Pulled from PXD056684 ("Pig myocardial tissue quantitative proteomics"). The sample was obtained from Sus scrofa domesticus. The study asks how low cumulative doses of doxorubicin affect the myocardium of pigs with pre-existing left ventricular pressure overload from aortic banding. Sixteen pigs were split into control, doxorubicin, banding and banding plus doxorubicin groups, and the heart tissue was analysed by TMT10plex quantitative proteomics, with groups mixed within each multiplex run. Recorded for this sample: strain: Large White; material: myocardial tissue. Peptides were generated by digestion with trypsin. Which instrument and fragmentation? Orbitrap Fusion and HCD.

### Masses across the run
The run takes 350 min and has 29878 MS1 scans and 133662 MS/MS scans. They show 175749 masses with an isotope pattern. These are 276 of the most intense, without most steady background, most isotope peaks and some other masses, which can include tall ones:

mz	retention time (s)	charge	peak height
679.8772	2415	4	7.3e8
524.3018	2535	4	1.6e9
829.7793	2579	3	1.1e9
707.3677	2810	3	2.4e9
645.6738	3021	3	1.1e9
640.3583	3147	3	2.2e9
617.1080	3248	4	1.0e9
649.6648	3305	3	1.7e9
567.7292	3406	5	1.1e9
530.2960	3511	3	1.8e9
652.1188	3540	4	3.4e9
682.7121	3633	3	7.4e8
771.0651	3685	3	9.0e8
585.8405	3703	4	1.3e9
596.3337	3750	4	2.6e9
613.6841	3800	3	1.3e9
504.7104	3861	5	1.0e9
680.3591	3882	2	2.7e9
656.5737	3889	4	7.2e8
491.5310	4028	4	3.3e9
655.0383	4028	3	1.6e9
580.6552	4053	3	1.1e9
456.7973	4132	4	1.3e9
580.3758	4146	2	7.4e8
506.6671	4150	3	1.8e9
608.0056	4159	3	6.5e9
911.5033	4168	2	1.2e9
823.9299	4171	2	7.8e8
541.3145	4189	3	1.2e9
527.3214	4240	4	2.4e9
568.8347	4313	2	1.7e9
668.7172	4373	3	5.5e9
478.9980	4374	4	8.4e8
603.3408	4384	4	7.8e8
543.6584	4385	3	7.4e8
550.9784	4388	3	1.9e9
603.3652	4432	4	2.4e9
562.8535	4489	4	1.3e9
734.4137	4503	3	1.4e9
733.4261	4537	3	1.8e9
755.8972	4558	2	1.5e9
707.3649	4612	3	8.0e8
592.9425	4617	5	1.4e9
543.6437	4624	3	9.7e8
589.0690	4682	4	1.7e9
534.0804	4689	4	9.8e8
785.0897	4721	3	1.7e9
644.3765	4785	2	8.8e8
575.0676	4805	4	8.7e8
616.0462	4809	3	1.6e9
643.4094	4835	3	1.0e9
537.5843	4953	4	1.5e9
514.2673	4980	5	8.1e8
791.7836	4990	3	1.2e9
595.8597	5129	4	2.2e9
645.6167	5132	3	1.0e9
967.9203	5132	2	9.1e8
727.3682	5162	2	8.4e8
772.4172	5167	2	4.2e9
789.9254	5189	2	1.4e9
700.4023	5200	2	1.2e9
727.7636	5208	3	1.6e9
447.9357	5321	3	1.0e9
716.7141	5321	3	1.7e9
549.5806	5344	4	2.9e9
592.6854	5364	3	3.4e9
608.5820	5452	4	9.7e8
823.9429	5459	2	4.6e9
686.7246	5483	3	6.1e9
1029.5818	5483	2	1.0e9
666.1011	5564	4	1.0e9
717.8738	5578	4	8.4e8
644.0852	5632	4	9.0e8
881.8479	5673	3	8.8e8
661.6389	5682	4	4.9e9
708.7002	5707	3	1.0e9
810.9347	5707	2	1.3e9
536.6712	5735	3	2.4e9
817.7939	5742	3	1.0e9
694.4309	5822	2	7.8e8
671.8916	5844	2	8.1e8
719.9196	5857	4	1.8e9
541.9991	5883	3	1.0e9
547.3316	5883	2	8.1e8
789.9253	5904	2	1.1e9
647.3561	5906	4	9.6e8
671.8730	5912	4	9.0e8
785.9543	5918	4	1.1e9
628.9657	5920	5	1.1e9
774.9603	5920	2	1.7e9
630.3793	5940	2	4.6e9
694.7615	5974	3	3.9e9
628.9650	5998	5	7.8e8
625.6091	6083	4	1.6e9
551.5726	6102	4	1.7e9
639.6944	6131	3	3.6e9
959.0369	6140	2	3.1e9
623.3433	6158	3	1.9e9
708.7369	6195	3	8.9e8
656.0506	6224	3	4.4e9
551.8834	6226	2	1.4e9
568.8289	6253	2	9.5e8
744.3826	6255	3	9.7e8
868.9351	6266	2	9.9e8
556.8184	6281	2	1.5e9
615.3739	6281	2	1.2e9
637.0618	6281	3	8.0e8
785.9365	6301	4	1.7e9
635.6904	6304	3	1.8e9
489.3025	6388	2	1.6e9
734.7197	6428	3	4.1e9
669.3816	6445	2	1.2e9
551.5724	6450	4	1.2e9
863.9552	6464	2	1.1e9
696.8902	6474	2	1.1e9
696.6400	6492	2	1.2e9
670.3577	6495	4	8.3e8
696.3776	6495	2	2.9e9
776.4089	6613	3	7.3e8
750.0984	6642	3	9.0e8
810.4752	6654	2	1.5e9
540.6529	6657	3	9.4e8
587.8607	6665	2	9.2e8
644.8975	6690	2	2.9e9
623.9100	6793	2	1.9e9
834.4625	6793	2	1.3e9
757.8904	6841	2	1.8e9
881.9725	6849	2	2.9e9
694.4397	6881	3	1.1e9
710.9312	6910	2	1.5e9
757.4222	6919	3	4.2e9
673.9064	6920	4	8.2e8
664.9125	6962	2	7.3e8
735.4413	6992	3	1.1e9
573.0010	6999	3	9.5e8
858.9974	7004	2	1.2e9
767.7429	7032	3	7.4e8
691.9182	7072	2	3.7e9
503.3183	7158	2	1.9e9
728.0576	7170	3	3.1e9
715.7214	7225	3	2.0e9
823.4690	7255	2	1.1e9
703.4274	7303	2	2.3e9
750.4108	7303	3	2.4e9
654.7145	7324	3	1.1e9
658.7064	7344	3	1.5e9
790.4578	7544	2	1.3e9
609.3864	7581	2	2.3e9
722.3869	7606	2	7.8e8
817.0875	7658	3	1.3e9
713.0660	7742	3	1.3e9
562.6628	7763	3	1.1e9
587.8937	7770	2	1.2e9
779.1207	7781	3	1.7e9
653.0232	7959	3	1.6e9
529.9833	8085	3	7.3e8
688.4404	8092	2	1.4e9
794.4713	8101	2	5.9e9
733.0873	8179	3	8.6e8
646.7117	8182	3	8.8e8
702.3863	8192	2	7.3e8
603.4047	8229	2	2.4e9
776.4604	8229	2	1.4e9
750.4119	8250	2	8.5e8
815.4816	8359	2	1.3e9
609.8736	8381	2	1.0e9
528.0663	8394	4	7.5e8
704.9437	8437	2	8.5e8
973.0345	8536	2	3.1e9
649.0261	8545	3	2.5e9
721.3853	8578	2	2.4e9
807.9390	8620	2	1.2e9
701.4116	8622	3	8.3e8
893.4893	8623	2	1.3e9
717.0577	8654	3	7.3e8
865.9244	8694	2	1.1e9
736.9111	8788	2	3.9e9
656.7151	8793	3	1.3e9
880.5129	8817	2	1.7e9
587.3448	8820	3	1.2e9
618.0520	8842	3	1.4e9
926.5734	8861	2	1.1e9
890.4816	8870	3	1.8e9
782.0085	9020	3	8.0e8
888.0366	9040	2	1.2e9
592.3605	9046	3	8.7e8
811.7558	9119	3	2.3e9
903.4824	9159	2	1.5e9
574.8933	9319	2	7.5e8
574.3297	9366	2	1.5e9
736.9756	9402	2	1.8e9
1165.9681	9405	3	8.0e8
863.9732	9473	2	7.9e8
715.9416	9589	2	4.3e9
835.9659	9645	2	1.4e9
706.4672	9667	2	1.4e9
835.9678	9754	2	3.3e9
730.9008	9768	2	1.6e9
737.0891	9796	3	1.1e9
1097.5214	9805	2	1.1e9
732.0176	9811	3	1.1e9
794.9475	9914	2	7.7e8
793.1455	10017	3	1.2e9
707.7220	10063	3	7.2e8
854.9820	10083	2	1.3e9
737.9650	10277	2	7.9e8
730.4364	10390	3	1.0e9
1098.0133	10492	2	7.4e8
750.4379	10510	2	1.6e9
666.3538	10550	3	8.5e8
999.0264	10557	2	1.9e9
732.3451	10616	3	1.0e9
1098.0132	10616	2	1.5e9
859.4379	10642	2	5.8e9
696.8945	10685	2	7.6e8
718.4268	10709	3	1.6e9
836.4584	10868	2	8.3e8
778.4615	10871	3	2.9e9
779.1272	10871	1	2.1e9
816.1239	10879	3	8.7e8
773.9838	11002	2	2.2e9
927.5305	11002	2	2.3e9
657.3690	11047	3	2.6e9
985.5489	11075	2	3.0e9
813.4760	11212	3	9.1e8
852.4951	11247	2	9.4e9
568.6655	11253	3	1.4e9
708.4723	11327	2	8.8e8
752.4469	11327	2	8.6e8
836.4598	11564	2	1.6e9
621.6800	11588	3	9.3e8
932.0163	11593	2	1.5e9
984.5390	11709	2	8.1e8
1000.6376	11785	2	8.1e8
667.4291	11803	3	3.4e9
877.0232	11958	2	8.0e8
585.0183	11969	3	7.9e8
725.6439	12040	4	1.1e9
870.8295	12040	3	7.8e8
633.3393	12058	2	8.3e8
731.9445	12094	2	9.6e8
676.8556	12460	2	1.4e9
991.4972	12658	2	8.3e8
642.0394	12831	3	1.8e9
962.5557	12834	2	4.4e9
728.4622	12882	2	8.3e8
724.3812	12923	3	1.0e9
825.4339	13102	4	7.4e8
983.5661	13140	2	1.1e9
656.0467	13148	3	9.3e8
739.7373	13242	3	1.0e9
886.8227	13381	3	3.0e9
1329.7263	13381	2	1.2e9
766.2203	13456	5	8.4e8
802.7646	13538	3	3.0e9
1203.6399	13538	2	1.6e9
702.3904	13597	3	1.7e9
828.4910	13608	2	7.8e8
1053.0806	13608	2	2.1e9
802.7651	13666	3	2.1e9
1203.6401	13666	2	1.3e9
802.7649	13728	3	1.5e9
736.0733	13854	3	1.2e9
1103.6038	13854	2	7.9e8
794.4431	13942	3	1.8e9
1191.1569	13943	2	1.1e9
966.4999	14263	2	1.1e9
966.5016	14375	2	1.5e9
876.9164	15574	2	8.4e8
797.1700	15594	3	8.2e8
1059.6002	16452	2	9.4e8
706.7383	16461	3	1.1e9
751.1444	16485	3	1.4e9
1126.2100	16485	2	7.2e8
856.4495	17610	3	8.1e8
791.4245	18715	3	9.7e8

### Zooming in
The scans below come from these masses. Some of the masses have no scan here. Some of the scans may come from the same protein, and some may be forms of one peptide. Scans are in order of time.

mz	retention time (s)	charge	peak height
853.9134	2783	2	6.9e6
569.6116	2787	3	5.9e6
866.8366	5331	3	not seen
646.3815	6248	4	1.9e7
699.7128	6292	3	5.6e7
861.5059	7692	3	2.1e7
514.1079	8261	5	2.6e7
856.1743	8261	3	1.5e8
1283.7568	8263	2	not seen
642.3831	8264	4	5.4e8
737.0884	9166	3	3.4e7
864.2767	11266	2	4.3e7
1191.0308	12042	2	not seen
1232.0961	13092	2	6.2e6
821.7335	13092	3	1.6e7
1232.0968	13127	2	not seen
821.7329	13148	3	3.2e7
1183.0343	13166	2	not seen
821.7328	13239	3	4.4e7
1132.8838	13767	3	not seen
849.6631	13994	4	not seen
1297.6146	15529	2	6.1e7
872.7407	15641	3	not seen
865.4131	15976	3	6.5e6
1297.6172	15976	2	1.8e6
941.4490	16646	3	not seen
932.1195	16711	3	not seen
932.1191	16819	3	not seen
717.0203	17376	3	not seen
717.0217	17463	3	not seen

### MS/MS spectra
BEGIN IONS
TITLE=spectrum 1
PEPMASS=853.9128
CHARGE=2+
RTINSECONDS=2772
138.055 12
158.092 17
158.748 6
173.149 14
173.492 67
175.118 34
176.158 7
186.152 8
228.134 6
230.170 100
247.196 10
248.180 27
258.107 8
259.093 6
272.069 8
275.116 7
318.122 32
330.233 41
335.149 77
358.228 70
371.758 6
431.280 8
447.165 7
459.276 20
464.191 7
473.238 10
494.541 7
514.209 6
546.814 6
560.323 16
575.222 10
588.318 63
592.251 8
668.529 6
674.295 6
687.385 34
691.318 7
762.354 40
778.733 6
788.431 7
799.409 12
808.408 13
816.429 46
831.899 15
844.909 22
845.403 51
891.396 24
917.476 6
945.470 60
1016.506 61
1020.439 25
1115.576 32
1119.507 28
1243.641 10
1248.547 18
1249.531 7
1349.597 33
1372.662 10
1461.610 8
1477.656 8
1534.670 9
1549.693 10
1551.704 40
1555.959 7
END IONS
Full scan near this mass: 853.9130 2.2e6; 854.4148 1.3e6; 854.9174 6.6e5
Peak annotations:
mz,ion
175.12,y1
335.15,y2
464.19,y3
592.25,y4
691.32,y5
762.35,y6
891.40,y7
1020.44,y8
1119.51,y9
1248.55,y10
1349.60,y11
358.23,b1
459.28,b2
588.32,b3
687.39,b4
816.43,b5
945.47,b6
1016.51,b7
1115.58,b8
1243.64,b9
158.09,y1-17
318.12,y2-17
447.17,y3-17
575.22,y4-17
674.30,y5-17
799.41,b5-17
330.23,a1
431.28,a2
560.32,a3
788.43,a5
917.48,a6
844.91,precursor-18^2
845.40,precursor-17^2
228.13,internal VQ
258.11,internal QE
259.09,internal EE
230.17,cleaved tag
Rank 1: [+229.1629]-QTEVEEAVQEC[+57.0215]R
Probability correct: 99%
Source protein: Myosin-7 (MYH7, P79293)

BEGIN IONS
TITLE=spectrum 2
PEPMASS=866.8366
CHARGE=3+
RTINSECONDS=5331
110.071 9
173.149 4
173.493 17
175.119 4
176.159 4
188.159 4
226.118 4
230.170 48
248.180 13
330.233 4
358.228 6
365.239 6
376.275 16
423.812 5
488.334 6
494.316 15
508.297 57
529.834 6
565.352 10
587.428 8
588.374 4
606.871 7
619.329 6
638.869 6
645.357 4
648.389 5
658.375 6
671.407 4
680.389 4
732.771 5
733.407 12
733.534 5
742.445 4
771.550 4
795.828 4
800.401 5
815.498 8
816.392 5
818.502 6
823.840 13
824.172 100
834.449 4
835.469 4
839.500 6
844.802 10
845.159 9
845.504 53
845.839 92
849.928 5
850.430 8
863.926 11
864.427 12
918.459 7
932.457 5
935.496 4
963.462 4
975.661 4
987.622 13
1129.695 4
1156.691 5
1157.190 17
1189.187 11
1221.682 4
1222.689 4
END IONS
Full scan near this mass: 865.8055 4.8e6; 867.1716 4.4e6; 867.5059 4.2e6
Peak annotations:
mz,ion
376.28,y1
733.53,y2
423.81,y3^2
975.66,y4
488.33,y4^2
588.37,y6^2
587.43,b1
771.55,b3
987.62,b5
494.32,b5^2
529.83,b6^2
1129.70,b7
565.35,b7^2
638.87,b8^2
845.50,precursor-64^3
230.17,cleaved tag
845.84,precursor-64^3 M+1
Rank 1: [+229.1629]-K[+229.1629]AITDAAM[+15.9949]M[+15.9949]AEELK[+229.1629]K[+229.1629]
Probability correct: 90%
Source protein: Myosin-7 (MYH7, P79293) (or a close relative)

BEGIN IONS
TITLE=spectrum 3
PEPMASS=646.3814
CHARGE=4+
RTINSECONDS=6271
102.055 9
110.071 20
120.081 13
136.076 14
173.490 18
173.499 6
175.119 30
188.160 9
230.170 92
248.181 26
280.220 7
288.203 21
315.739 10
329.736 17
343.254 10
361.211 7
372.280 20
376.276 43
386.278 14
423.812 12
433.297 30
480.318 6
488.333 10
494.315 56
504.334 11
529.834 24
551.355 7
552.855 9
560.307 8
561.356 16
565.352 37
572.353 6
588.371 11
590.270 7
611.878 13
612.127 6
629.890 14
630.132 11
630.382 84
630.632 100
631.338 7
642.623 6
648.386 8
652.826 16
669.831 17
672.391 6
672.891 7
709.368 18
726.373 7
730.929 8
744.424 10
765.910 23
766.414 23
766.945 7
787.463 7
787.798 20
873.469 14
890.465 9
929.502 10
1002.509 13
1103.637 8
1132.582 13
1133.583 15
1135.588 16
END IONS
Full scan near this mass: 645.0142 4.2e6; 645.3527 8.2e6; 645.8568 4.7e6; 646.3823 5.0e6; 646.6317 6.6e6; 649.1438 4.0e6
Against scan 2, the neutral mass is about 15.99 Da lighter. Shared peaks include scan 2's b5^2, b6^2, b7^2, y1, y3^2, y4^2 and y6^2.
Peak annotations:
mz,ion
376.28,y1
423.81,y3^2
488.33,y4^2
552.86,y5^2
588.37,y6^2
329.74,b2^2
386.28,b3^2
494.32,b5^2
529.83,b6^2
565.35,b7^2
630.38,precursor-64^4
102.06,imm. E
230.17,cleaved tag
630.63,precursor-64^4 M+1
Rank 1: [+229.1629]-K[+229.1629]AITDAAMM[+15.9949]AEELK[+229.1629]K[+229.1629]
Probability correct: 50%
Alternatives: [+229.1629]-K[+229.1629]AITDAAM[+15.9949]MAEELK[+229.1629]K[+229.1629] 50%
The doubt is over which residue is modified.
Source protein: Myosin-7 (MYH7, P79293) (or a close relative)

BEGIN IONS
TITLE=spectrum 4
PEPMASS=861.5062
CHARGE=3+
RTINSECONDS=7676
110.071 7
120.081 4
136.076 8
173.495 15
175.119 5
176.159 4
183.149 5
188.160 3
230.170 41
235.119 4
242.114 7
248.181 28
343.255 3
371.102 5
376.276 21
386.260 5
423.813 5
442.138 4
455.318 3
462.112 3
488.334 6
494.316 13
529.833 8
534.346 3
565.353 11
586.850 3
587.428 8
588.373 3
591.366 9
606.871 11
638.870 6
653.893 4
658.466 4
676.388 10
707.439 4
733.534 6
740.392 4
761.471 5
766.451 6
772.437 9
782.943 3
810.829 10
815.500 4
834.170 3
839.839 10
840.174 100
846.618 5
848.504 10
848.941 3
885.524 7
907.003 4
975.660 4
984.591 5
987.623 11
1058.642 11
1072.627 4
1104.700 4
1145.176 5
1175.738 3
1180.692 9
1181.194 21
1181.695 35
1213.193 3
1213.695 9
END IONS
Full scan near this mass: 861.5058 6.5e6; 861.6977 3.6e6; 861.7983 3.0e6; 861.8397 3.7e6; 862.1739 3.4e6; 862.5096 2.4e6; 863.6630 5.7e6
Relative to scan 2, the neutral mass is about 15.99 Da lighter. Recurring here: scan 2's b7^2, b8^2, y1, y2, y3^2, y4, y4^2 and y6^2.
Peak annotations:
mz,ion
376.28,y1
733.53,y2
846.62,y3
423.81,y3^2
975.66,y4
488.33,y4^2
1104.70,y5
1175.74,y6
588.37,y6^2
653.89,y7^2
587.43,b1
658.47,b2
987.62,b5
494.32,b5^2
529.83,b6^2
565.35,b7^2
638.87,b8^2
840.17,precursor-64^3
230.17,cleaved tag
Rank 1: [+229.1629]-K[+229.1629]AITDAAM[+15.9949]MAEELK[+229.1629]K[+229.1629]
Probability correct: 95%
Source protein: Myosin-7 (MYH7, P79293) (or a close relative)

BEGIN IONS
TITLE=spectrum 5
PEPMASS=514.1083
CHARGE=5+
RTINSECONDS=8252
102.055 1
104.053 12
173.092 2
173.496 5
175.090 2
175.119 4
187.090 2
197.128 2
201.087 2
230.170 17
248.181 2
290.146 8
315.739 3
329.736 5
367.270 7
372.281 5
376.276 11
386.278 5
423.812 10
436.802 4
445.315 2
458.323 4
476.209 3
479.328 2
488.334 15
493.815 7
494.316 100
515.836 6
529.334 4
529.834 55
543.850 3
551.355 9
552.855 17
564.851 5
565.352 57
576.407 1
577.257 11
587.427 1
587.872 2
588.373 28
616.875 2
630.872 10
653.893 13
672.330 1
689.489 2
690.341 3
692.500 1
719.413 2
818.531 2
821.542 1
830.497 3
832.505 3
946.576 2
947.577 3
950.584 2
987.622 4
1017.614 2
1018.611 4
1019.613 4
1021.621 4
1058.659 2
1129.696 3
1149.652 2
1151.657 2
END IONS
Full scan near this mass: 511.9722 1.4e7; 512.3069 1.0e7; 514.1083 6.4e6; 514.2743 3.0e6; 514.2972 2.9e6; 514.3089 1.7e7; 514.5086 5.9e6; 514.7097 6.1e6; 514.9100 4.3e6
Compared with scan 4, the neutral mass is about 15.99 Da lighter. Recurring here: scan 4's b5^2, b6^2, b7^2, y1, y3^2, y4^2, y6^2 and y7^2. Moved by the same mass, divided by the ion's charge: that scan's b8^2 to 630.87.
Peak annotations:
mz,ion
376.28,y1
367.27,y2^2
423.81,y3^2
488.33,y4^2
552.86,y5^2
588.37,y6^2
653.89,y7^2
719.41,y8^2
587.43,b1
329.74,b2^2
386.28,b3^2
436.80,b4^2
987.62,b5
494.32,b5^2
1058.66,b6
529.83,b6^2
1129.70,b7
565.35,b7^2
630.87,b8^2
479.33,y4-18^2
543.85,y5-18^2
173.09,internal AE-28
201.09,internal AE
102.06,imm. E
104.05,imm. M
230.17,cleaved tag
Rank 1: [+229.1629]-K[+229.1629]AITDAAMMAEELK[+229.1629]K[+229.1629]
Probability correct: 99%
Source protein: Myosin-7 (MYH7, P79293) (or a close relative)

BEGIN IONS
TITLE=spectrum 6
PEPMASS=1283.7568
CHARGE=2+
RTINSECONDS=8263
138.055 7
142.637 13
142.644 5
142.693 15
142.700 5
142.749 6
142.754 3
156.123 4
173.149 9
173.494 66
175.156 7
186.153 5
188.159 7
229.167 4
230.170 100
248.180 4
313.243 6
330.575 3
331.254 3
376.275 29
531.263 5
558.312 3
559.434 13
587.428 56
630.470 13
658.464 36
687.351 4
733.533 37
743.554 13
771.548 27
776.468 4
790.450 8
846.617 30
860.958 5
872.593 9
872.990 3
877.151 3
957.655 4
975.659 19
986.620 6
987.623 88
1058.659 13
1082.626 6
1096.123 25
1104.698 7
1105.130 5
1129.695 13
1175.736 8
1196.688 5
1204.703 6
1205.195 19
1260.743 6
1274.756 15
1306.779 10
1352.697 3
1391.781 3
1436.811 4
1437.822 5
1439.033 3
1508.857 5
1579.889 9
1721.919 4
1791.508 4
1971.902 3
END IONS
The same neutral mass as scan 5, in a different charge state and at about the same time. Recurring here: that scan's b1, b5, b6, b7 and y1.
Peak annotations:
mz,ion
376.28,y1
733.53,y2
846.62,y3
975.66,y4
1104.70,y5
1175.74,y6
1306.78,y7
1437.82,y8
1508.86,y9
1579.89,y10
790.45,y10^2
587.43,b1
658.46,b2
771.55,b3
872.59,b4
987.62,b5
1058.66,b6
1129.70,b7
1260.74,b8
1391.78,b9
860.96,b12^2
1096.12,b14^2
957.66,y4-18
559.43,a1
630.47,a2
743.55,a3
1274.76,precursor-18^2
230.17,cleaved tag
Rank 1: [+229.1629]-K[+229.1629]AITDAAMMAEELK[+229.1629]K[+229.1629]
Probability correct: 99%
Source protein: Myosin-7 (MYH7, P79293) (or a close relative)

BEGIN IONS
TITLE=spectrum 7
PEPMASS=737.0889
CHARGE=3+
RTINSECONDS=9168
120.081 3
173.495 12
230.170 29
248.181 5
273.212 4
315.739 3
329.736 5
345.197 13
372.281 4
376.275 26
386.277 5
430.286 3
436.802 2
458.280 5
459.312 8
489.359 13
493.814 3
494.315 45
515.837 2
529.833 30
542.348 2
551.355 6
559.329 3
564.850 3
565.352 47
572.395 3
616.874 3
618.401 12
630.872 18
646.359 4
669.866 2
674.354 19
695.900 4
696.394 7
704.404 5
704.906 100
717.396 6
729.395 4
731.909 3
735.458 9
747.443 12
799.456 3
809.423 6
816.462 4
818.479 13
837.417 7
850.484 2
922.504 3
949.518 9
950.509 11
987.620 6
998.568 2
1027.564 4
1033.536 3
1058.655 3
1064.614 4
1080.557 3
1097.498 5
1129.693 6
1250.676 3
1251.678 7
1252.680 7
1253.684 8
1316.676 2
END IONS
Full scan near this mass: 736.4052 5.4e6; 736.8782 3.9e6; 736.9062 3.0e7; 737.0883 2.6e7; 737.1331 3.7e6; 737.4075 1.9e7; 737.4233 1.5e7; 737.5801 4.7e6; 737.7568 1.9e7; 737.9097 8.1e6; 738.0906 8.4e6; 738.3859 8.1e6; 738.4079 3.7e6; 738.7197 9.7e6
Against scan 6, the neutral mass is about 357.25 Da lighter. Recurring here: that scan's b5, b6, b7 and y1. Moved by the same mass: scan 6's y3 to 489.36 (y2 here), y4 to 618.40 (y3 here), y5 to 747.44 (y4 here), y6 to 818.48 (y5 here), y7 to 949.52 (y6 here).
Peak annotations:
mz,ion
376.28,y1
489.36,y2
618.40,y3
747.44,y4
818.48,y5
949.52,y6
1080.56,y7
329.74,b2^2
386.28,b3^2
436.80,b4^2
987.62,b5
494.32,b5^2
1058.66,b6
529.83,b6^2
1129.69,b7
565.35,b7^2
630.87,b8^2
696.39,b9^2
731.91,b10^2
230.17,cleaved tag
Rank 1: [+229.1629]-K[+229.1629]AITDAAMMAEELK[+229.1629]
Probability correct: 99%
Source protein: Myosin-7 (MYH7, P79293) (or a close relative)

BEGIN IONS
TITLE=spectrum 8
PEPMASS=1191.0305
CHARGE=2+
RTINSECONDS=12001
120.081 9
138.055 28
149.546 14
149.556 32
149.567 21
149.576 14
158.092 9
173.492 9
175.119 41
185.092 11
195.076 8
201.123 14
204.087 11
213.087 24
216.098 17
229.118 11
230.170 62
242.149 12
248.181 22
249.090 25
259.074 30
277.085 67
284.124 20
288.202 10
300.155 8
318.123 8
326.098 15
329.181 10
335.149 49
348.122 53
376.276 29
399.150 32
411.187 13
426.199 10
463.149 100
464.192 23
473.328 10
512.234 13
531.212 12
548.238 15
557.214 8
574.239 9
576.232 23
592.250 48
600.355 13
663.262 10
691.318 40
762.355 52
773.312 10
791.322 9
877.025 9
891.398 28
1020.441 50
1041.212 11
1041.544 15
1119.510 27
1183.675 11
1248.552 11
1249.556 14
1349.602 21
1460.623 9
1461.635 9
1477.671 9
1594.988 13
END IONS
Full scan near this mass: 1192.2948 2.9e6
Against scan 1, this peptide measures about 674.24 Da heavier. Shared peaks include scan 1's y4, y5, y6, y7, y8, y9, y10 and y11.
Peak annotations:
mz,ion
175.12,y1
335.15,y2
464.19,y3
592.25,y4
691.32,y5
762.36,y6
891.40,y7
1020.44,y8
1119.51,y9
1248.55,y10
1349.60,y11
277.09,b2
348.12,b3
463.15,b4
576.23,b5
663.26,b6
791.32,b7
158.09,y1-17
318.12,y2-17
574.24,y4-18
1460.62,y12-17
213.09,b2-64
259.07,b2-18
284.12,b3-64
399.15,b4-64
512.23,b5-64
773.31,b7-18
249.09,a2
548.24,a5
201.12,internal LS
216.10,internal SQ
229.12,internal DL
242.15,internal QL
300.16,internal ADL
329.18,internal LSQ
1249.56,y10 M+1
1461.64,y12-17 M+1
Rank 1: M[+15.9949]EADLSQLQTEVEEAVQEC[+57.0215]R
Probability correct: 99%
Source protein: Myosin-7 (MYH7, P79293)

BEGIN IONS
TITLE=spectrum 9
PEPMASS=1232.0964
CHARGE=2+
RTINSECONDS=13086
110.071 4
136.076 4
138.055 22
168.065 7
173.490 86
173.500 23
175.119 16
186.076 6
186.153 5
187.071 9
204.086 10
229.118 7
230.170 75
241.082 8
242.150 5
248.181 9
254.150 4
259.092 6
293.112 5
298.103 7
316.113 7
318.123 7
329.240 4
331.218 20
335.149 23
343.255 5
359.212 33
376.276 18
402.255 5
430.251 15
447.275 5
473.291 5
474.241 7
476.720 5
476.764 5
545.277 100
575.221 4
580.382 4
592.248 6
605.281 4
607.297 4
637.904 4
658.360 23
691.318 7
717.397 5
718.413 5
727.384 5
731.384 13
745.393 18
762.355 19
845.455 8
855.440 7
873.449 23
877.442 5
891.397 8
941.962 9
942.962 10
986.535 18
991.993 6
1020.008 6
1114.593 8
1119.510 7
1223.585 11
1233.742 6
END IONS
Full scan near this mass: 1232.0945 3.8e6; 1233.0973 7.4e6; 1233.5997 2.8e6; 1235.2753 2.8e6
Compared with scan 1, the neutral mass is about 756.37 Da heavier. Recurring here: that scan's y1, y2, y4, y5, y6, y7 and y9. Moved by the same mass: that scan's b1 to 1114.59 (b8 here).
Peak annotations:
mz,ion
175.12,y1
335.15,y2
592.25,y4
691.32,y5
762.36,y6
891.40,y7
1119.51,y9
359.21,b1
430.25,b2
545.28,b3
658.36,b4
745.39,b5
873.45,b6
986.54,b7
1114.59,b8
318.12,y2-17
575.22,y4-17
727.38,b5-18
855.44,b6-18
331.22,a1
402.26,a2
717.40,a5
845.46,a6
1223.59,precursor-17^2
187.07,internal AD
229.12,internal DL
241.08,internal EE-18
242.15,internal QL
259.09,internal EE
230.17,cleaved tag
Rank 1: [+229.1629]-EADLSQLQTEVEEAVQEC[+57.0215]R
Probability correct: 99%
Source protein: Myosin-7 (MYH7, P79293)

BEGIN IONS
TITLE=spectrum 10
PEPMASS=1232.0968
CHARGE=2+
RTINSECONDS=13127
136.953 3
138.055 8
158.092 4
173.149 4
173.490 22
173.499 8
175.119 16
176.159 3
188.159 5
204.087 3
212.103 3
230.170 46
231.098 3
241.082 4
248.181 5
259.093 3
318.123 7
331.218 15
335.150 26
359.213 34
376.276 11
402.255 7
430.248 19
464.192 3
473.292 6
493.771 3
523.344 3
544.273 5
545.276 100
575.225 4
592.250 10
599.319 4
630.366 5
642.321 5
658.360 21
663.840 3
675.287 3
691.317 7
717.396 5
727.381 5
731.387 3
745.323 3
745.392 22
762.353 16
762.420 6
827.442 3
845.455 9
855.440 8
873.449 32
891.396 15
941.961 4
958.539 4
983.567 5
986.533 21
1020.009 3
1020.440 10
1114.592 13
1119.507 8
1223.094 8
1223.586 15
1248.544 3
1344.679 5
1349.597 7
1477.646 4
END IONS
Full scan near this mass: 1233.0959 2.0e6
The same precursor as scan 9. Recurring here: that scan's b8, y1, y2, y4, y5, y6, y7 and y9.
Peak annotations:
mz,ion
175.12,y1
335.15,y2
464.19,y3
592.25,y4
691.32,y5
762.35,y6
891.40,y7
1020.44,y8
1119.51,y9
1248.54,y10
1349.60,y11
1477.65,y12
359.21,b1
430.25,b2
545.28,b3
658.36,b4
745.39,b5
873.45,b6
986.53,b7
1114.59,b8
1344.68,b10
158.09,y1-17
318.12,y2-17
575.23,y4-17
745.32,y6-17
727.38,b5-18
855.44,b6-18
331.22,a1
402.26,a2
630.37,a4
717.40,a5
845.46,a6
958.54,a7
1223.09,precursor-18^2
1223.59,precursor-17^2
231.10,internal TE
241.08,internal EE-18
259.09,internal EE
230.17,cleaved tag
Rank 1: [+229.1629]-EADLSQLQTEVEEAVQEC[+57.0215]R
Probability correct: 99%
Source protein: Myosin-7 (MYH7, P79293)

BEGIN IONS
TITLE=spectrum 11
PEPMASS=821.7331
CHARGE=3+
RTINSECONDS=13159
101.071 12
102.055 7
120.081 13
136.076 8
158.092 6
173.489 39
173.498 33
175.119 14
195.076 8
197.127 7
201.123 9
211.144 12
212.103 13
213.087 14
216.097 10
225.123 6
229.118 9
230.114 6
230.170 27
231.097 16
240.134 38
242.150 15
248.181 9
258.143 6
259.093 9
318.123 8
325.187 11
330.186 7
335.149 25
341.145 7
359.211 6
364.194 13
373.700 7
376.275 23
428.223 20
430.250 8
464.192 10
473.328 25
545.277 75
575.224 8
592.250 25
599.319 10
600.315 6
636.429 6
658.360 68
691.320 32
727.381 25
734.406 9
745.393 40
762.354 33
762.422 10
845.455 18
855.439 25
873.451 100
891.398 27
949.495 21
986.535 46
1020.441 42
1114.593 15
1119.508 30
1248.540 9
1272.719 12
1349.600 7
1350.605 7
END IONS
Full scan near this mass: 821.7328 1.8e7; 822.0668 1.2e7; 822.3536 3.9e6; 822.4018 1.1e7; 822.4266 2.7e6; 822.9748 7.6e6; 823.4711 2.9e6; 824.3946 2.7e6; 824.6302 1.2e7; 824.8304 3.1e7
Same neutral mass as scan 9, at another charge. Recurring here: scan 9's b8, y1, y2, y4, y5, y6, y7 and y9.
Peak annotations:
mz,ion
175.12,y1
335.15,y2
464.19,y3
592.25,y4
691.32,y5
762.35,y6
891.40,y7
1020.44,y8
1119.51,y9
1248.54,y10
1349.60,y11
359.21,b1
430.25,b2
545.28,b3
658.36,b4
745.39,b5
873.45,b6
986.54,b7
1114.59,b8
158.09,y1-17
318.12,y2-17
575.22,y4-17
727.38,b5-18
855.44,b6-18
845.46,a6
201.12,internal LS
212.10,internal QT-18
213.09,internal TE-18
216.10,internal SQ
229.12,internal DL
230.11,internal QT
231.10,internal TE
242.15,internal QL
259.09,internal EE
101.07,imm. Q
102.06,imm. E
230.17,cleaved tag
1350.61,y11 M+1
Rank 1: [+229.1629]-EADLSQLQTEVEEAVQEC[+57.0215]R
Probability correct: 99%
Source protein: Myosin-7 (MYH7, P79293)

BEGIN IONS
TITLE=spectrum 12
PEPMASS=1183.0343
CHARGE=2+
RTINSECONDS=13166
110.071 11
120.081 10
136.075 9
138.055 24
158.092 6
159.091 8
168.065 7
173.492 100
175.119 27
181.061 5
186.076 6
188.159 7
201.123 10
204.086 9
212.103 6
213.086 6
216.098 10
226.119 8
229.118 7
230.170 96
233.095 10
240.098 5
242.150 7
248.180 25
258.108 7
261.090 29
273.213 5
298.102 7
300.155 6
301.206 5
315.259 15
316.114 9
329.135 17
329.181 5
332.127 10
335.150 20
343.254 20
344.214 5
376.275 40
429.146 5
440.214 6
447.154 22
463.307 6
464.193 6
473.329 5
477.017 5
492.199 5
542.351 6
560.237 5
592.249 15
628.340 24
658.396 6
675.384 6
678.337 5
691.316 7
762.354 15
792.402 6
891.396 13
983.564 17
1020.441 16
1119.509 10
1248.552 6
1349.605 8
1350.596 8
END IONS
Against scan 8, the neutral mass is about 15.99 Da lighter. Shared peaks include that scan's y4, y5, y6, y7, y8, y9, y10 and y11. Shifted by that mass: scan 8's b2 to 261.09, b3 to 332.13, b4 to 447.15, b5 to 560.24.
Peak annotations:
mz,ion
175.12,y1
335.15,y2
464.19,y3
592.25,y4
691.32,y5
762.35,y6
891.40,y7
1020.44,y8
1119.51,y9
1248.55,y10
1349.61,y11
261.09,b2
332.13,b3
447.15,b4
560.24,b5
158.09,y1-17
429.15,b4-18
233.10,a2
298.10,internal EAD-18
300.16,internal ADL
316.11,internal EAD
329.18,internal LSQ
Rank 1: MEADLSQLQTEVEEAVQEC[+57.0215]R
Probability correct: 99%
Source protein: Myosin-7 (MYH7, P79293)

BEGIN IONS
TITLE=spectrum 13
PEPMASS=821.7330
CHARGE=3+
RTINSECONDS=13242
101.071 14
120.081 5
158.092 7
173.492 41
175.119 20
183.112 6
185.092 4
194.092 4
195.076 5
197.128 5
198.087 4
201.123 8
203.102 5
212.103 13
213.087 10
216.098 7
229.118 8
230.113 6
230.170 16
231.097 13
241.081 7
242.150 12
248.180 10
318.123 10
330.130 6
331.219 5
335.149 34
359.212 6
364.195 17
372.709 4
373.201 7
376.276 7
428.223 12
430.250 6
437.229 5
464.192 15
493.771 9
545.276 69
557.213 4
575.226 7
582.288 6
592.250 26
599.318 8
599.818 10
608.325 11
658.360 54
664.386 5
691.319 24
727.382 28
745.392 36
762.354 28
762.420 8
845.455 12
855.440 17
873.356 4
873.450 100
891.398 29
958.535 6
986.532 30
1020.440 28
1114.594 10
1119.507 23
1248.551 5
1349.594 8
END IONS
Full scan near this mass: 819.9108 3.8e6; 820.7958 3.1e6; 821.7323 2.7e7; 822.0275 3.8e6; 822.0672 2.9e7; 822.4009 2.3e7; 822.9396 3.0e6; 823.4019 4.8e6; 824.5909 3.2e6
The same precursor as scan 11. Recurring here: that scan's y4, y5, y6, y7, y8, y9, y10 and y11.
Peak annotations:
mz,ion
175.12,y1
335.15,y2
464.19,y3
592.25,y4
691.32,y5
762.35,y6
891.40,y7
1020.44,y8
1119.51,y9
1248.55,y10
1349.59,y11
359.21,b1
430.25,b2
545.28,b3
658.36,b4
745.39,b5
873.45,b6
986.53,b7
1114.59,b8
158.09,y1-17
318.12,y2-17
575.23,y4-17
727.38,b5-18
855.44,b6-18
331.22,a1
845.46,a6
958.54,a7
183.11,internal LS-18
198.09,internal SQ-18
201.12,internal LS
203.10,internal TE-28
212.10,internal QT-18
213.09,internal TE-18
216.10,internal SQ
229.12,internal DL
230.11,internal QT
231.10,internal TE
242.15,internal QL
330.13,internal EEA
101.07,imm. Q
230.17,cleaved tag
Rank 1: [+229.1629]-EADLSQLQTEVEEAVQEC[+57.0215]R
Probability correct: 99%
Source protein: Myosin-7 (MYH7, P79293)

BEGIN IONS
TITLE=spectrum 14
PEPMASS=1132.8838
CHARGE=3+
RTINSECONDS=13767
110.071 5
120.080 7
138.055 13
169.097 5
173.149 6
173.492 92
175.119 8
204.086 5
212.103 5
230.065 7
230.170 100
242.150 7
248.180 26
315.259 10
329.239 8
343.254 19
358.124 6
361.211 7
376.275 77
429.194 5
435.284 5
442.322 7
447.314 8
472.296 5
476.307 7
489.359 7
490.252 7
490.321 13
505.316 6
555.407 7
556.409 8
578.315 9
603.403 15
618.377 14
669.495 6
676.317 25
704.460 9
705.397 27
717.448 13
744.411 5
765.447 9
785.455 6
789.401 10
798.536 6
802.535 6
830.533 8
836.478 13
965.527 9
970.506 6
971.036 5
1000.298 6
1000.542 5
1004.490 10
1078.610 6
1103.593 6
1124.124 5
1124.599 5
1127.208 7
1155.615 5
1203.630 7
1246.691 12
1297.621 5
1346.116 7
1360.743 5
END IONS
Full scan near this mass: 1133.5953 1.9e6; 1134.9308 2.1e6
Peak annotations:
mz,ion
376.28,y1
505.32,y2
705.40,y4
361.21,b1
490.25,b2
676.32,b4
789.40,b5
1004.49,b7
1346.12,b21^2
429.19,internal EADL
230.17,cleaved tag
Rank 1: [+229.1629]-MEADLSQLQTEVEEAVQEC[+57.0215]RN[+0.9840]AEEK[+229.1629] selected as M+1
Probability correct: 80%
Source protein: Myosin-7 (MYH7, P79293), if the peptide is right

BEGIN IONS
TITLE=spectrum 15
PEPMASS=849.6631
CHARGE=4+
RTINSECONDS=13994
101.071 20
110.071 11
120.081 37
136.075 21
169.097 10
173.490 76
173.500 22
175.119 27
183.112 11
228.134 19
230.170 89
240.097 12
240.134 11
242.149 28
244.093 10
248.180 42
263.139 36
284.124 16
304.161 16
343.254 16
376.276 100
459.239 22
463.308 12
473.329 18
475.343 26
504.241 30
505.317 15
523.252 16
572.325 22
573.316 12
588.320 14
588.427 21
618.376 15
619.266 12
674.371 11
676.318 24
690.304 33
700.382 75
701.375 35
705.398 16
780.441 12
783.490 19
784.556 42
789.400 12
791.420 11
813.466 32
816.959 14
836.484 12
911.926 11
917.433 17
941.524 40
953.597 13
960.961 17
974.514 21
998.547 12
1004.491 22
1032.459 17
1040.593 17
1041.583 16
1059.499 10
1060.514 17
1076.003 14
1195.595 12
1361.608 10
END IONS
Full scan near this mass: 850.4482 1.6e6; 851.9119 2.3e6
Peak annotations:
mz,ion
376.28,y1
505.32,y2
705.40,y4
960.96,y14^2
1076.00,y16^2
676.32,b4
789.40,b5
1004.49,b7
101.07,imm. Q
230.17,cleaved tag
Rank 1: [+229.1629]-MEADLSQLQTEVEEAVQEC[+57.0215]RN[+0.9840]AEEK[+229.1629]
Probability correct: 80%
Alternatives: [+229.1629]-MEADLSQLQTEVEEAVQ[+0.9840]EC[+57.0215]RNAEEK[+229.1629] 5%
The doubt is over which residue is modified.
Source protein: Myosin-7 (MYH7, P79293)

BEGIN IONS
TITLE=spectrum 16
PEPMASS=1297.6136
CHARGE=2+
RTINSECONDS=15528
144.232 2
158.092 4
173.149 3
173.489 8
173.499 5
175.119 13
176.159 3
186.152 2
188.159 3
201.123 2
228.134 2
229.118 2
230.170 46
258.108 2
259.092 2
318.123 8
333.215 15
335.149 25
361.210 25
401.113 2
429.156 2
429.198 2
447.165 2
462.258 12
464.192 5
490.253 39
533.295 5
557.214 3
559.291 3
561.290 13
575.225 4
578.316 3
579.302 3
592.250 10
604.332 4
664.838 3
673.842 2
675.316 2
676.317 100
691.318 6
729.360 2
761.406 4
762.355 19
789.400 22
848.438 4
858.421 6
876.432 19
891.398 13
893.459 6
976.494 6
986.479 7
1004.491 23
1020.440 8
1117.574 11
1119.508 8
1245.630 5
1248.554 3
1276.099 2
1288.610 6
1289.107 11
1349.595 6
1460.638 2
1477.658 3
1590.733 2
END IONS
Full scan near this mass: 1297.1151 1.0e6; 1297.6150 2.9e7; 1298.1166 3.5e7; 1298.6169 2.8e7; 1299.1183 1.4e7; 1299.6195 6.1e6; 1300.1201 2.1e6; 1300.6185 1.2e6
Compared with scan 12, this peptide measures about 229.16 Da heavier. Shared peaks include scan 12's y4, y5, y6, y7, y8, y9, y10 and y11. Shifted by that mass: that scan's b2 to 490.25, b3 to 561.29, b4 to 676.32, b5 to 789.40.
Peak annotations:
mz,ion
175.12,y1
335.15,y2
464.19,y3
592.25,y4
691.32,y5
762.36,y6
891.40,y7
1020.44,y8
1119.51,y9
1248.55,y10
1349.60,y11
1477.66,y12
1590.73,y13
361.21,b1
490.25,b2
561.29,b3
676.32,b4
789.40,b5
876.43,b6
1004.49,b7
1117.57,b8
1245.63,b9
158.09,y1-17
318.12,y2-17
447.17,y3-17
575.23,y4-17
1460.64,y12-17
858.42,b6-18
986.48,b7-18
333.22,a1
462.26,a2
533.30,a3
761.41,a5
848.44,a6
976.49,a7
1288.61,precursor-18^2
1289.11,precursor-17^2
201.12,internal LS
228.13,internal VQ
229.12,internal DL
258.11,internal QE
259.09,internal EE
429.20,internal EADL
230.17,cleaved tag
Rank 1: [+229.1629]-MEADLSQLQTEVEEAVQEC[+57.0215]R
Probability correct: 99%
Source protein: Myosin-7 (MYH7, P79293)

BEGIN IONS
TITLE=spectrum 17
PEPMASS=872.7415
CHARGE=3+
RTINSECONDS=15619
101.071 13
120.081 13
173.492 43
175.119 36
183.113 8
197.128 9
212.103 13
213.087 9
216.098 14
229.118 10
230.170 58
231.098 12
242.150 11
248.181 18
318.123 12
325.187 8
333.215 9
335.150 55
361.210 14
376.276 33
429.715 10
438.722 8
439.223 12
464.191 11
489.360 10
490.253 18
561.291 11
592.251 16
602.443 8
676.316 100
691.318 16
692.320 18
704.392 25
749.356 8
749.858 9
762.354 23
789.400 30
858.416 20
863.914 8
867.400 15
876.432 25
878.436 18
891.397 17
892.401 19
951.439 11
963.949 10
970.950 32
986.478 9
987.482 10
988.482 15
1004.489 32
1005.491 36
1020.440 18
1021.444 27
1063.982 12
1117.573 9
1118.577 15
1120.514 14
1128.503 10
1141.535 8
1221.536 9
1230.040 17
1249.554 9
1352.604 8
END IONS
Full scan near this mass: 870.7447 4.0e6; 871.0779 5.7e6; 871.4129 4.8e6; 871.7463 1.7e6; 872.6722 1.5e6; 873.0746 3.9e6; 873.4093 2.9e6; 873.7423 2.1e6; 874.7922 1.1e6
Relative to scan 16, this peptide measures about 21.99 Da heavier. The peaks in common include that scan's y1, y2, y3, y4, y5, y6, y7 and y8.
Peak annotations:
mz,ion
175.12,y1
335.15,y2
464.19,y3
592.25,y4
691.32,y5
762.35,y6
891.40,y7
1020.44,y8
970.95,y16^2
1063.98,y18^2
1128.50,y19^2
361.21,b1
490.25,b2
561.29,b3
676.32,b4
789.40,b5
876.43,b6
1004.49,b7
1117.57,b8
318.12,y2-17
858.42,b6-18
986.48,b7-18
333.22,a1
216.10,internal SQ
229.12,internal DL
242.15,internal QL
101.07,imm. Q
230.17,cleaved tag
892.40,y7 M+1
987.48,b7-18 M+1
1005.49,b7 M+1
Rank 1: [+229.1629]-MEADLSQLQTEVEEAVQEC[+57.0215]R, carrying a sodium ion in place of a proton (+21.982 Da) at an undetermined site
Probability correct: 90%
Source protein: Myosin-7 (MYH7, P79293)

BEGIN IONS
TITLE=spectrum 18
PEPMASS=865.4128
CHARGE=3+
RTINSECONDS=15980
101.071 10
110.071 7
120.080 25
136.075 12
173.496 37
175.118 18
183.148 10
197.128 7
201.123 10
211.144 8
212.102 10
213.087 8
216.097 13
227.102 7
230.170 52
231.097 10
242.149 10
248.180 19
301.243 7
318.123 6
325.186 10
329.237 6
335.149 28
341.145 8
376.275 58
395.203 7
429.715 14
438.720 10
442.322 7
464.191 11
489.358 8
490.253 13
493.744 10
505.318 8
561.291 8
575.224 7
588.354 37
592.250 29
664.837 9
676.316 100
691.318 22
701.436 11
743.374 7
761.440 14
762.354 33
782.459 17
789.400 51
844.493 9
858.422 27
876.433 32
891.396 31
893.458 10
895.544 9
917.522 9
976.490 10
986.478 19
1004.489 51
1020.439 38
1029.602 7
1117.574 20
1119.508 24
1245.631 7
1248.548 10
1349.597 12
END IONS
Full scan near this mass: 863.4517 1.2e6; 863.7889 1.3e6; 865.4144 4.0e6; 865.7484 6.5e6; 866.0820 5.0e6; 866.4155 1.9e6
The same neutral mass as scan 16, at another charge, but 8 min later. Shared peaks include that scan's y4, y5, y6, y7, y8, y9, y10 and y11.
Peak annotations:
mz,ion
175.12,y1
335.15,y2
464.19,y3
592.25,y4
691.32,y5
762.35,y6
891.40,y7
1020.44,y8
1119.51,y9
1248.55,y10
1349.60,y11
490.25,b2
561.29,b3
676.32,b4
789.40,b5
876.43,b6
1004.49,b7
1117.57,b8
1245.63,b9
318.12,y2-17
575.22,y4-17
858.42,b6-18
986.48,b7-18
976.49,a7
201.12,internal LS
213.09,internal TE-18
216.10,internal SQ
231.10,internal TE
242.15,internal QL
101.07,imm. Q
230.17,cleaved tag
Rank 1: [+229.1629]-MEADLSQLQTEVEEAVQEC[+57.0215]R
Probability correct: 99%
Source protein: Myosin-7 (MYH7, P79293)

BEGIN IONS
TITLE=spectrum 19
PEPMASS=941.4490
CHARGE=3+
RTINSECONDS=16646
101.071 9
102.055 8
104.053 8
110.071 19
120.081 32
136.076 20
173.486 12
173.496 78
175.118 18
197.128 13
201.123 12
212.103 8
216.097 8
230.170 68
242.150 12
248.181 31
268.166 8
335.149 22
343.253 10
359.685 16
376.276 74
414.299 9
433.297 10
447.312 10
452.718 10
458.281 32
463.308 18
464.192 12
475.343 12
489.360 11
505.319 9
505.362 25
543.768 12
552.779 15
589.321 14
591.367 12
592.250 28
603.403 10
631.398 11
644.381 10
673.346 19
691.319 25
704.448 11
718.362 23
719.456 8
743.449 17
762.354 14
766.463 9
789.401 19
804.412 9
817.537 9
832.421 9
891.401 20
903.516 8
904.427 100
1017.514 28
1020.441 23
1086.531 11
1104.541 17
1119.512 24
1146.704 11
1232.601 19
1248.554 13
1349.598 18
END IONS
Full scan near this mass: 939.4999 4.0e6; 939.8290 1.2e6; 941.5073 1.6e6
Relative to scan 18, the neutral mass is about 228.11 Da heavier. Shared peaks include that scan's y4, y5, y6, y7, y8, y9, y10 and y11. Moved by the same mass: scan 18's b2 to 718.36 (b3 here), b3 to 789.40 (b4 here), b4 to 904.43 (b5 here), b5 to 1017.51 (b6 here), b6 to 1104.54 (b7 here).
Peak annotations:
mz,ion
175.12,y1
335.15,y2
464.19,y3
592.25,y4
691.32,y5
762.35,y6
891.40,y7
1020.44,y8
1119.51,y9
1248.55,y10
1349.60,y11
458.28,b1
589.32,b2
718.36,b3
359.69,b3^2
789.40,b4
904.43,b5
452.72,b5^2
1017.51,b6
1104.54,b7
552.78,b7^2
1232.60,b8
673.35,b9^2
1086.53,b7-18
543.77,b7-18^2
201.12,internal LS
216.10,internal SQ
242.15,internal QL
101.07,imm. Q
102.06,imm. E
104.05,imm. M
230.17,cleaved tag
Rank 1: [+229.1629]-K[+100.0160]MEADLSQLQTEVEEAVQEC[+57.0215]R
Probability correct: 90%
Source protein: Myosin-7 (MYH7, P79293)

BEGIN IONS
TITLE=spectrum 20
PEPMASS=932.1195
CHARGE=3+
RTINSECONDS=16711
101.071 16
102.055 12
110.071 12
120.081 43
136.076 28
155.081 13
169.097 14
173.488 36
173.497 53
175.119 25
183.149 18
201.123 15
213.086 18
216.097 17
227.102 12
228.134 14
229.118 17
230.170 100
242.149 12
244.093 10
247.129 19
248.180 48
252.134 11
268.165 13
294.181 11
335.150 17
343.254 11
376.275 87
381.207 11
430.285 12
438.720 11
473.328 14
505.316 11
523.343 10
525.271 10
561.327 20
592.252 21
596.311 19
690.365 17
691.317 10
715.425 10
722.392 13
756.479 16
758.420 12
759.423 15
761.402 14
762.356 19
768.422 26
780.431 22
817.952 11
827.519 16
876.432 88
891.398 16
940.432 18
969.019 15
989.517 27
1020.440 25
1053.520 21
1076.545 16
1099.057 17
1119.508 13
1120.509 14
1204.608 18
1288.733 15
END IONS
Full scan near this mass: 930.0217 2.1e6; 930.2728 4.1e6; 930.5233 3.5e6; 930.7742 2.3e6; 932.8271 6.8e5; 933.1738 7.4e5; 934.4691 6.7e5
Against scan 19, this peptide measures about 27.99 Da lighter. Recurring here: that scan's y1, y2, y4, y5, y6, y7, y8 and y9. Shifted by that mass: scan 19's b1 to 430.29, b2 to 561.33, b3 to 690.37, b4 to 761.40, b5 to 876.43.
Peak annotations:
mz,ion
175.12,y1
335.15,y2
592.25,y4
691.32,y5
762.36,y6
891.40,y7
1020.44,y8
1119.51,y9
430.29,b1
561.33,b2
690.37,b3
761.40,b4
381.21,b4^2
876.43,b5
438.72,b5^2
989.52,b6
1076.55,b7
1204.61,b8
101.07,imm. Q
102.06,imm. E
230.17,cleaved tag
1120.51,y9 M+1
Rank 1: [+229.1629]-K[+72.0211]MEADLSQLQTEVEEAVQEC[+57.0215]R
Probability correct: 75%
Source protein: Myosin-7 (MYH7, P79293), if the peptide is right

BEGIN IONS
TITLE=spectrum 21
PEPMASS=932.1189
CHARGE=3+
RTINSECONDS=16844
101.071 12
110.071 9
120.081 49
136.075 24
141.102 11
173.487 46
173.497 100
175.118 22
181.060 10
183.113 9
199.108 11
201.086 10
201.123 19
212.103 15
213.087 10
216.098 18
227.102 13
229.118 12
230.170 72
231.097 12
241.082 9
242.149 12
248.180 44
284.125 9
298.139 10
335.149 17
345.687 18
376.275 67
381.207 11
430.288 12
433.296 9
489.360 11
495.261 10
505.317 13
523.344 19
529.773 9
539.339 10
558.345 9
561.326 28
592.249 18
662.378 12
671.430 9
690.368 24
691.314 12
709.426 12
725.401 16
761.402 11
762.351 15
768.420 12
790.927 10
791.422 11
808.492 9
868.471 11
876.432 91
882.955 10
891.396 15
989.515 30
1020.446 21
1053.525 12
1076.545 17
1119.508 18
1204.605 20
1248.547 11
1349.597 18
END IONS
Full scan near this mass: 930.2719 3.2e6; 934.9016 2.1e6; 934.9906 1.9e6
Relative to scan 19, this peptide measures about 27.99 Da lighter. The peaks in common include that scan's y4, y5, y6, y7, y8, y9, y10 and y11. Shifted by that mass, divided by the ion's charge: that scan's b1 to 430.29, b2 to 561.33, b3 to 690.37, b3^2 to 345.69, b4 to 761.40.
Peak annotations:
mz,ion
175.12,y1
335.15,y2
592.25,y4
691.31,y5
762.35,y6
891.40,y7
1020.45,y8
1119.51,y9
1248.55,y10
1349.60,y11
430.29,b1
561.33,b2
690.37,b3
345.69,b3^2
761.40,b4
381.21,b4^2
876.43,b5
989.52,b6
495.26,b6^2
1076.55,b7
1204.61,b8
529.77,b7-18^2
662.38,a3
101.07,imm. Q
230.17,cleaved tag
Rank 1: [+229.1629]-K[+72.0211]MEADLSQLQTEVEEAVQEC[+57.0215]R
Probability correct: 75%
Source protein: Myosin-7 (MYH7, P79293), if the peptide is right

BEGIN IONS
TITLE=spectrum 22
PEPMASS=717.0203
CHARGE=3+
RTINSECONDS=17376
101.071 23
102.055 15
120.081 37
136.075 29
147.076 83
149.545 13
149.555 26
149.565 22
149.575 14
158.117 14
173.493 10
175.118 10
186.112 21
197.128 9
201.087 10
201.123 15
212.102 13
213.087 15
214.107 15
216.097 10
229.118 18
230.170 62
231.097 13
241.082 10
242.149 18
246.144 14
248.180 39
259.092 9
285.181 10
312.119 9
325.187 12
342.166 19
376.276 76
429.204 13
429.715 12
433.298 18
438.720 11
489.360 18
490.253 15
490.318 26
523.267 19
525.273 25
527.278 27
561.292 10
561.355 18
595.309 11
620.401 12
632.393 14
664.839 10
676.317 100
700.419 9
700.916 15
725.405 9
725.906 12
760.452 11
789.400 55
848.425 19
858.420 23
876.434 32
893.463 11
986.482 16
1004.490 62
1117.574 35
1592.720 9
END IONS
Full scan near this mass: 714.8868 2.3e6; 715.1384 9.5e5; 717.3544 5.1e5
Compared with scan 16, the neutral mass is about 445.17 Da lighter. The peaks in common include scan 16's b2, b3, b4, b5, b6, b7 and b8. Moved by the same mass: that scan's y4 to 147.08 (y1 here), y5 to 246.14 (y2 here).
Peak annotations:
mz,ion
147.08,y1
246.14,y2
490.25,b2
561.29,b3
676.32,b4
789.40,b5
876.43,b6
1004.49,b7
1117.57,b8
229.12,y2-17
858.42,b6-18
986.48,b7-18
101.07,imm. Q
102.06,imm. E
230.17,cleaved tag
Rank 1: [+229.1629]-MEADLSQLQTEVEEAVQ
Probability correct: 99%
Source protein: Myosin-7 (MYH7, P79293)

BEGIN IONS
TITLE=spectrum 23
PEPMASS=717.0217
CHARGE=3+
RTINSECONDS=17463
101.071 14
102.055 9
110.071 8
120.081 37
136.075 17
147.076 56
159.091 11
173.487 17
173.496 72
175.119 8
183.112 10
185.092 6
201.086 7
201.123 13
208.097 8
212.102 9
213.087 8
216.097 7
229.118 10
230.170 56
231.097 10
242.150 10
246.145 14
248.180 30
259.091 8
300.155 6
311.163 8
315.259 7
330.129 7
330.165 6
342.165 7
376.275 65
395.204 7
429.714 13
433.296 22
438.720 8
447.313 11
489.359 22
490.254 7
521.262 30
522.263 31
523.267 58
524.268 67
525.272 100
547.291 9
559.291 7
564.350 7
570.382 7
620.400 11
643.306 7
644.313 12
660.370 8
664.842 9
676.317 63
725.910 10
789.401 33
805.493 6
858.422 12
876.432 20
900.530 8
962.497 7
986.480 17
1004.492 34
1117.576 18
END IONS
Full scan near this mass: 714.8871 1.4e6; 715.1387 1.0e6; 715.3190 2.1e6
The same precursor as scan 22. Recurring here: scan 22's b2, b4, b5, b6, b7, b8, y1 and y2.
Peak annotations:
mz,ion
147.08,y1
246.15,y2
490.25,b2
676.32,b4
789.40,b5
876.43,b6
1004.49,b7
1117.58,b8
229.12,y2-17
300.16,y3-17
858.42,b6-18
986.48,b7-18
330.13,internal EEA
330.17,internal TEV
101.07,imm. Q
102.06,imm. E
230.17,cleaved tag
Rank 1: [+229.1629]-MEADLSQLQTEVEEAVQ
Probability correct: 99%
Source protein: Myosin-7 (MYH7, P79293)

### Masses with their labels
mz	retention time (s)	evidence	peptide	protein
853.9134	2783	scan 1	[+229.1629]-QTEVEEAVQEC[+57.0215]R	MYH7
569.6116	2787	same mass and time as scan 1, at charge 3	[+229.1629]-QTEVEEAVQEC[+57.0215]R	MYH7
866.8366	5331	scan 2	[+229.1629]-K[+229.1629]AITDAAM[+15.9949]M[+15.9949]AEELK[+229.1629]K[+229.1629]	MYH7 (or a close relative)
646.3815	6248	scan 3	[+229.1629]-K[+229.1629]AITDAAMM[+15.9949]AEELK[+229.1629]K[+229.1629] (site uncertain)	MYH7 (or a close relative)
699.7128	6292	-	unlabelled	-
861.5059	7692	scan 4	[+229.1629]-K[+229.1629]AITDAAM[+15.9949]MAEELK[+229.1629]K[+229.1629]	MYH7 (or a close relative)
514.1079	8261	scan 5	[+229.1629]-K[+229.1629]AITDAAMMAEELK[+229.1629]K[+229.1629]	MYH7 (or a close relative)
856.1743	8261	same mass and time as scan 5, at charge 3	[+229.1629]-K[+229.1629]AITDAAMMAEELK[+229.1629]K[+229.1629]	MYH7 (or a close relative)
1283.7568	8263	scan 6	[+229.1629]-K[+229.1629]AITDAAMMAEELK[+229.1629]K[+229.1629]	MYH7 (or a close relative)
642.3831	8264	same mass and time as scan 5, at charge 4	[+229.1629]-K[+229.1629]AITDAAMMAEELK[+229.1629]K[+229.1629]	MYH7 (or a close relative)
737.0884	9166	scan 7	[+229.1629]-K[+229.1629]AITDAAMMAEELK[+229.1629]	MYH7 (or a close relative)
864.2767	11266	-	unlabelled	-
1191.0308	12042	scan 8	M[+15.9949]EADLSQLQTEVEEAVQEC[+57.0215]R	MYH7
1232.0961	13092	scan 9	[+229.1629]-EADLSQLQTEVEEAVQEC[+57.0215]R	MYH7
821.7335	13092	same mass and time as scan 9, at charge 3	[+229.1629]-EADLSQLQTEVEEAVQEC[+57.0215]R	MYH7
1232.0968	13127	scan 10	[+229.1629]-EADLSQLQTEVEEAVQEC[+57.0215]R	MYH7
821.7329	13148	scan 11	[+229.1629]-EADLSQLQTEVEEAVQEC[+57.0215]R	MYH7
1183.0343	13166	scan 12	MEADLSQLQTEVEEAVQEC[+57.0215]R	MYH7
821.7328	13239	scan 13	[+229.1629]-EADLSQLQTEVEEAVQEC[+57.0215]R	MYH7
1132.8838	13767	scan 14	[+229.1629]-MEADLSQLQTEVEEAVQEC[+57.0215]RN[+0.9840]AEEK[+229.1629] selected as M+1 (uncertain)	MYH7, if the peptide is right
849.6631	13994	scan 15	[+229.1629]-MEADLSQLQTEVEEAVQEC[+57.0215]RN[+0.9840]AEEK[+229.1629] (site uncertain)	MYH7
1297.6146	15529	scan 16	[+229.1629]-MEADLSQLQTEVEEAVQEC[+57.0215]R	MYH7
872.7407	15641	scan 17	[+229.1629]-MEADLSQLQTEVEEAVQEC[+57.0215]R with a sodium ion in place of a proton (+21.982 Da) (unlocalised)	MYH7
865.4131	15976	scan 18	[+229.1629]-MEADLSQLQTEVEEAVQEC[+57.0215]R	MYH7
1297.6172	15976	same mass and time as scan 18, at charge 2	[+229.1629]-MEADLSQLQTEVEEAVQEC[+57.0215]R	MYH7
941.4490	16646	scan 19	[+229.1629]-K[+100.0160]MEADLSQLQTEVEEAVQEC[+57.0215]R	MYH7
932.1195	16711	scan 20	[+229.1629]-K[+72.0211]MEADLSQLQTEVEEAVQEC[+57.0215]R (uncertain)	MYH7, if the peptide is right
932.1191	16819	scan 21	[+229.1629]-K[+72.0211]MEADLSQLQTEVEEAVQEC[+57.0215]R (uncertain)	MYH7, if the peptide is right
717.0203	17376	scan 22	[+229.1629]-MEADLSQLQTEVEEAVQ	MYH7
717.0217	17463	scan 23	[+229.1629]-MEADLSQLQTEVEEAVQ	MYH7

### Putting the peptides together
- Scans 1, 2, 3, 4, 5, 6, 7, 8, 9, 10, 11, 12, 13, 15, 16, 17, 18, 19, 22 and 23: 8 peptides of Myosin-7 (MYH7, P79293). These scans cover residues 1729-1754 and 1757-1771 of its 1935 residues. 2 of the peptides could also come from a close relative. Scans 14, 20 and 21 may belong here too.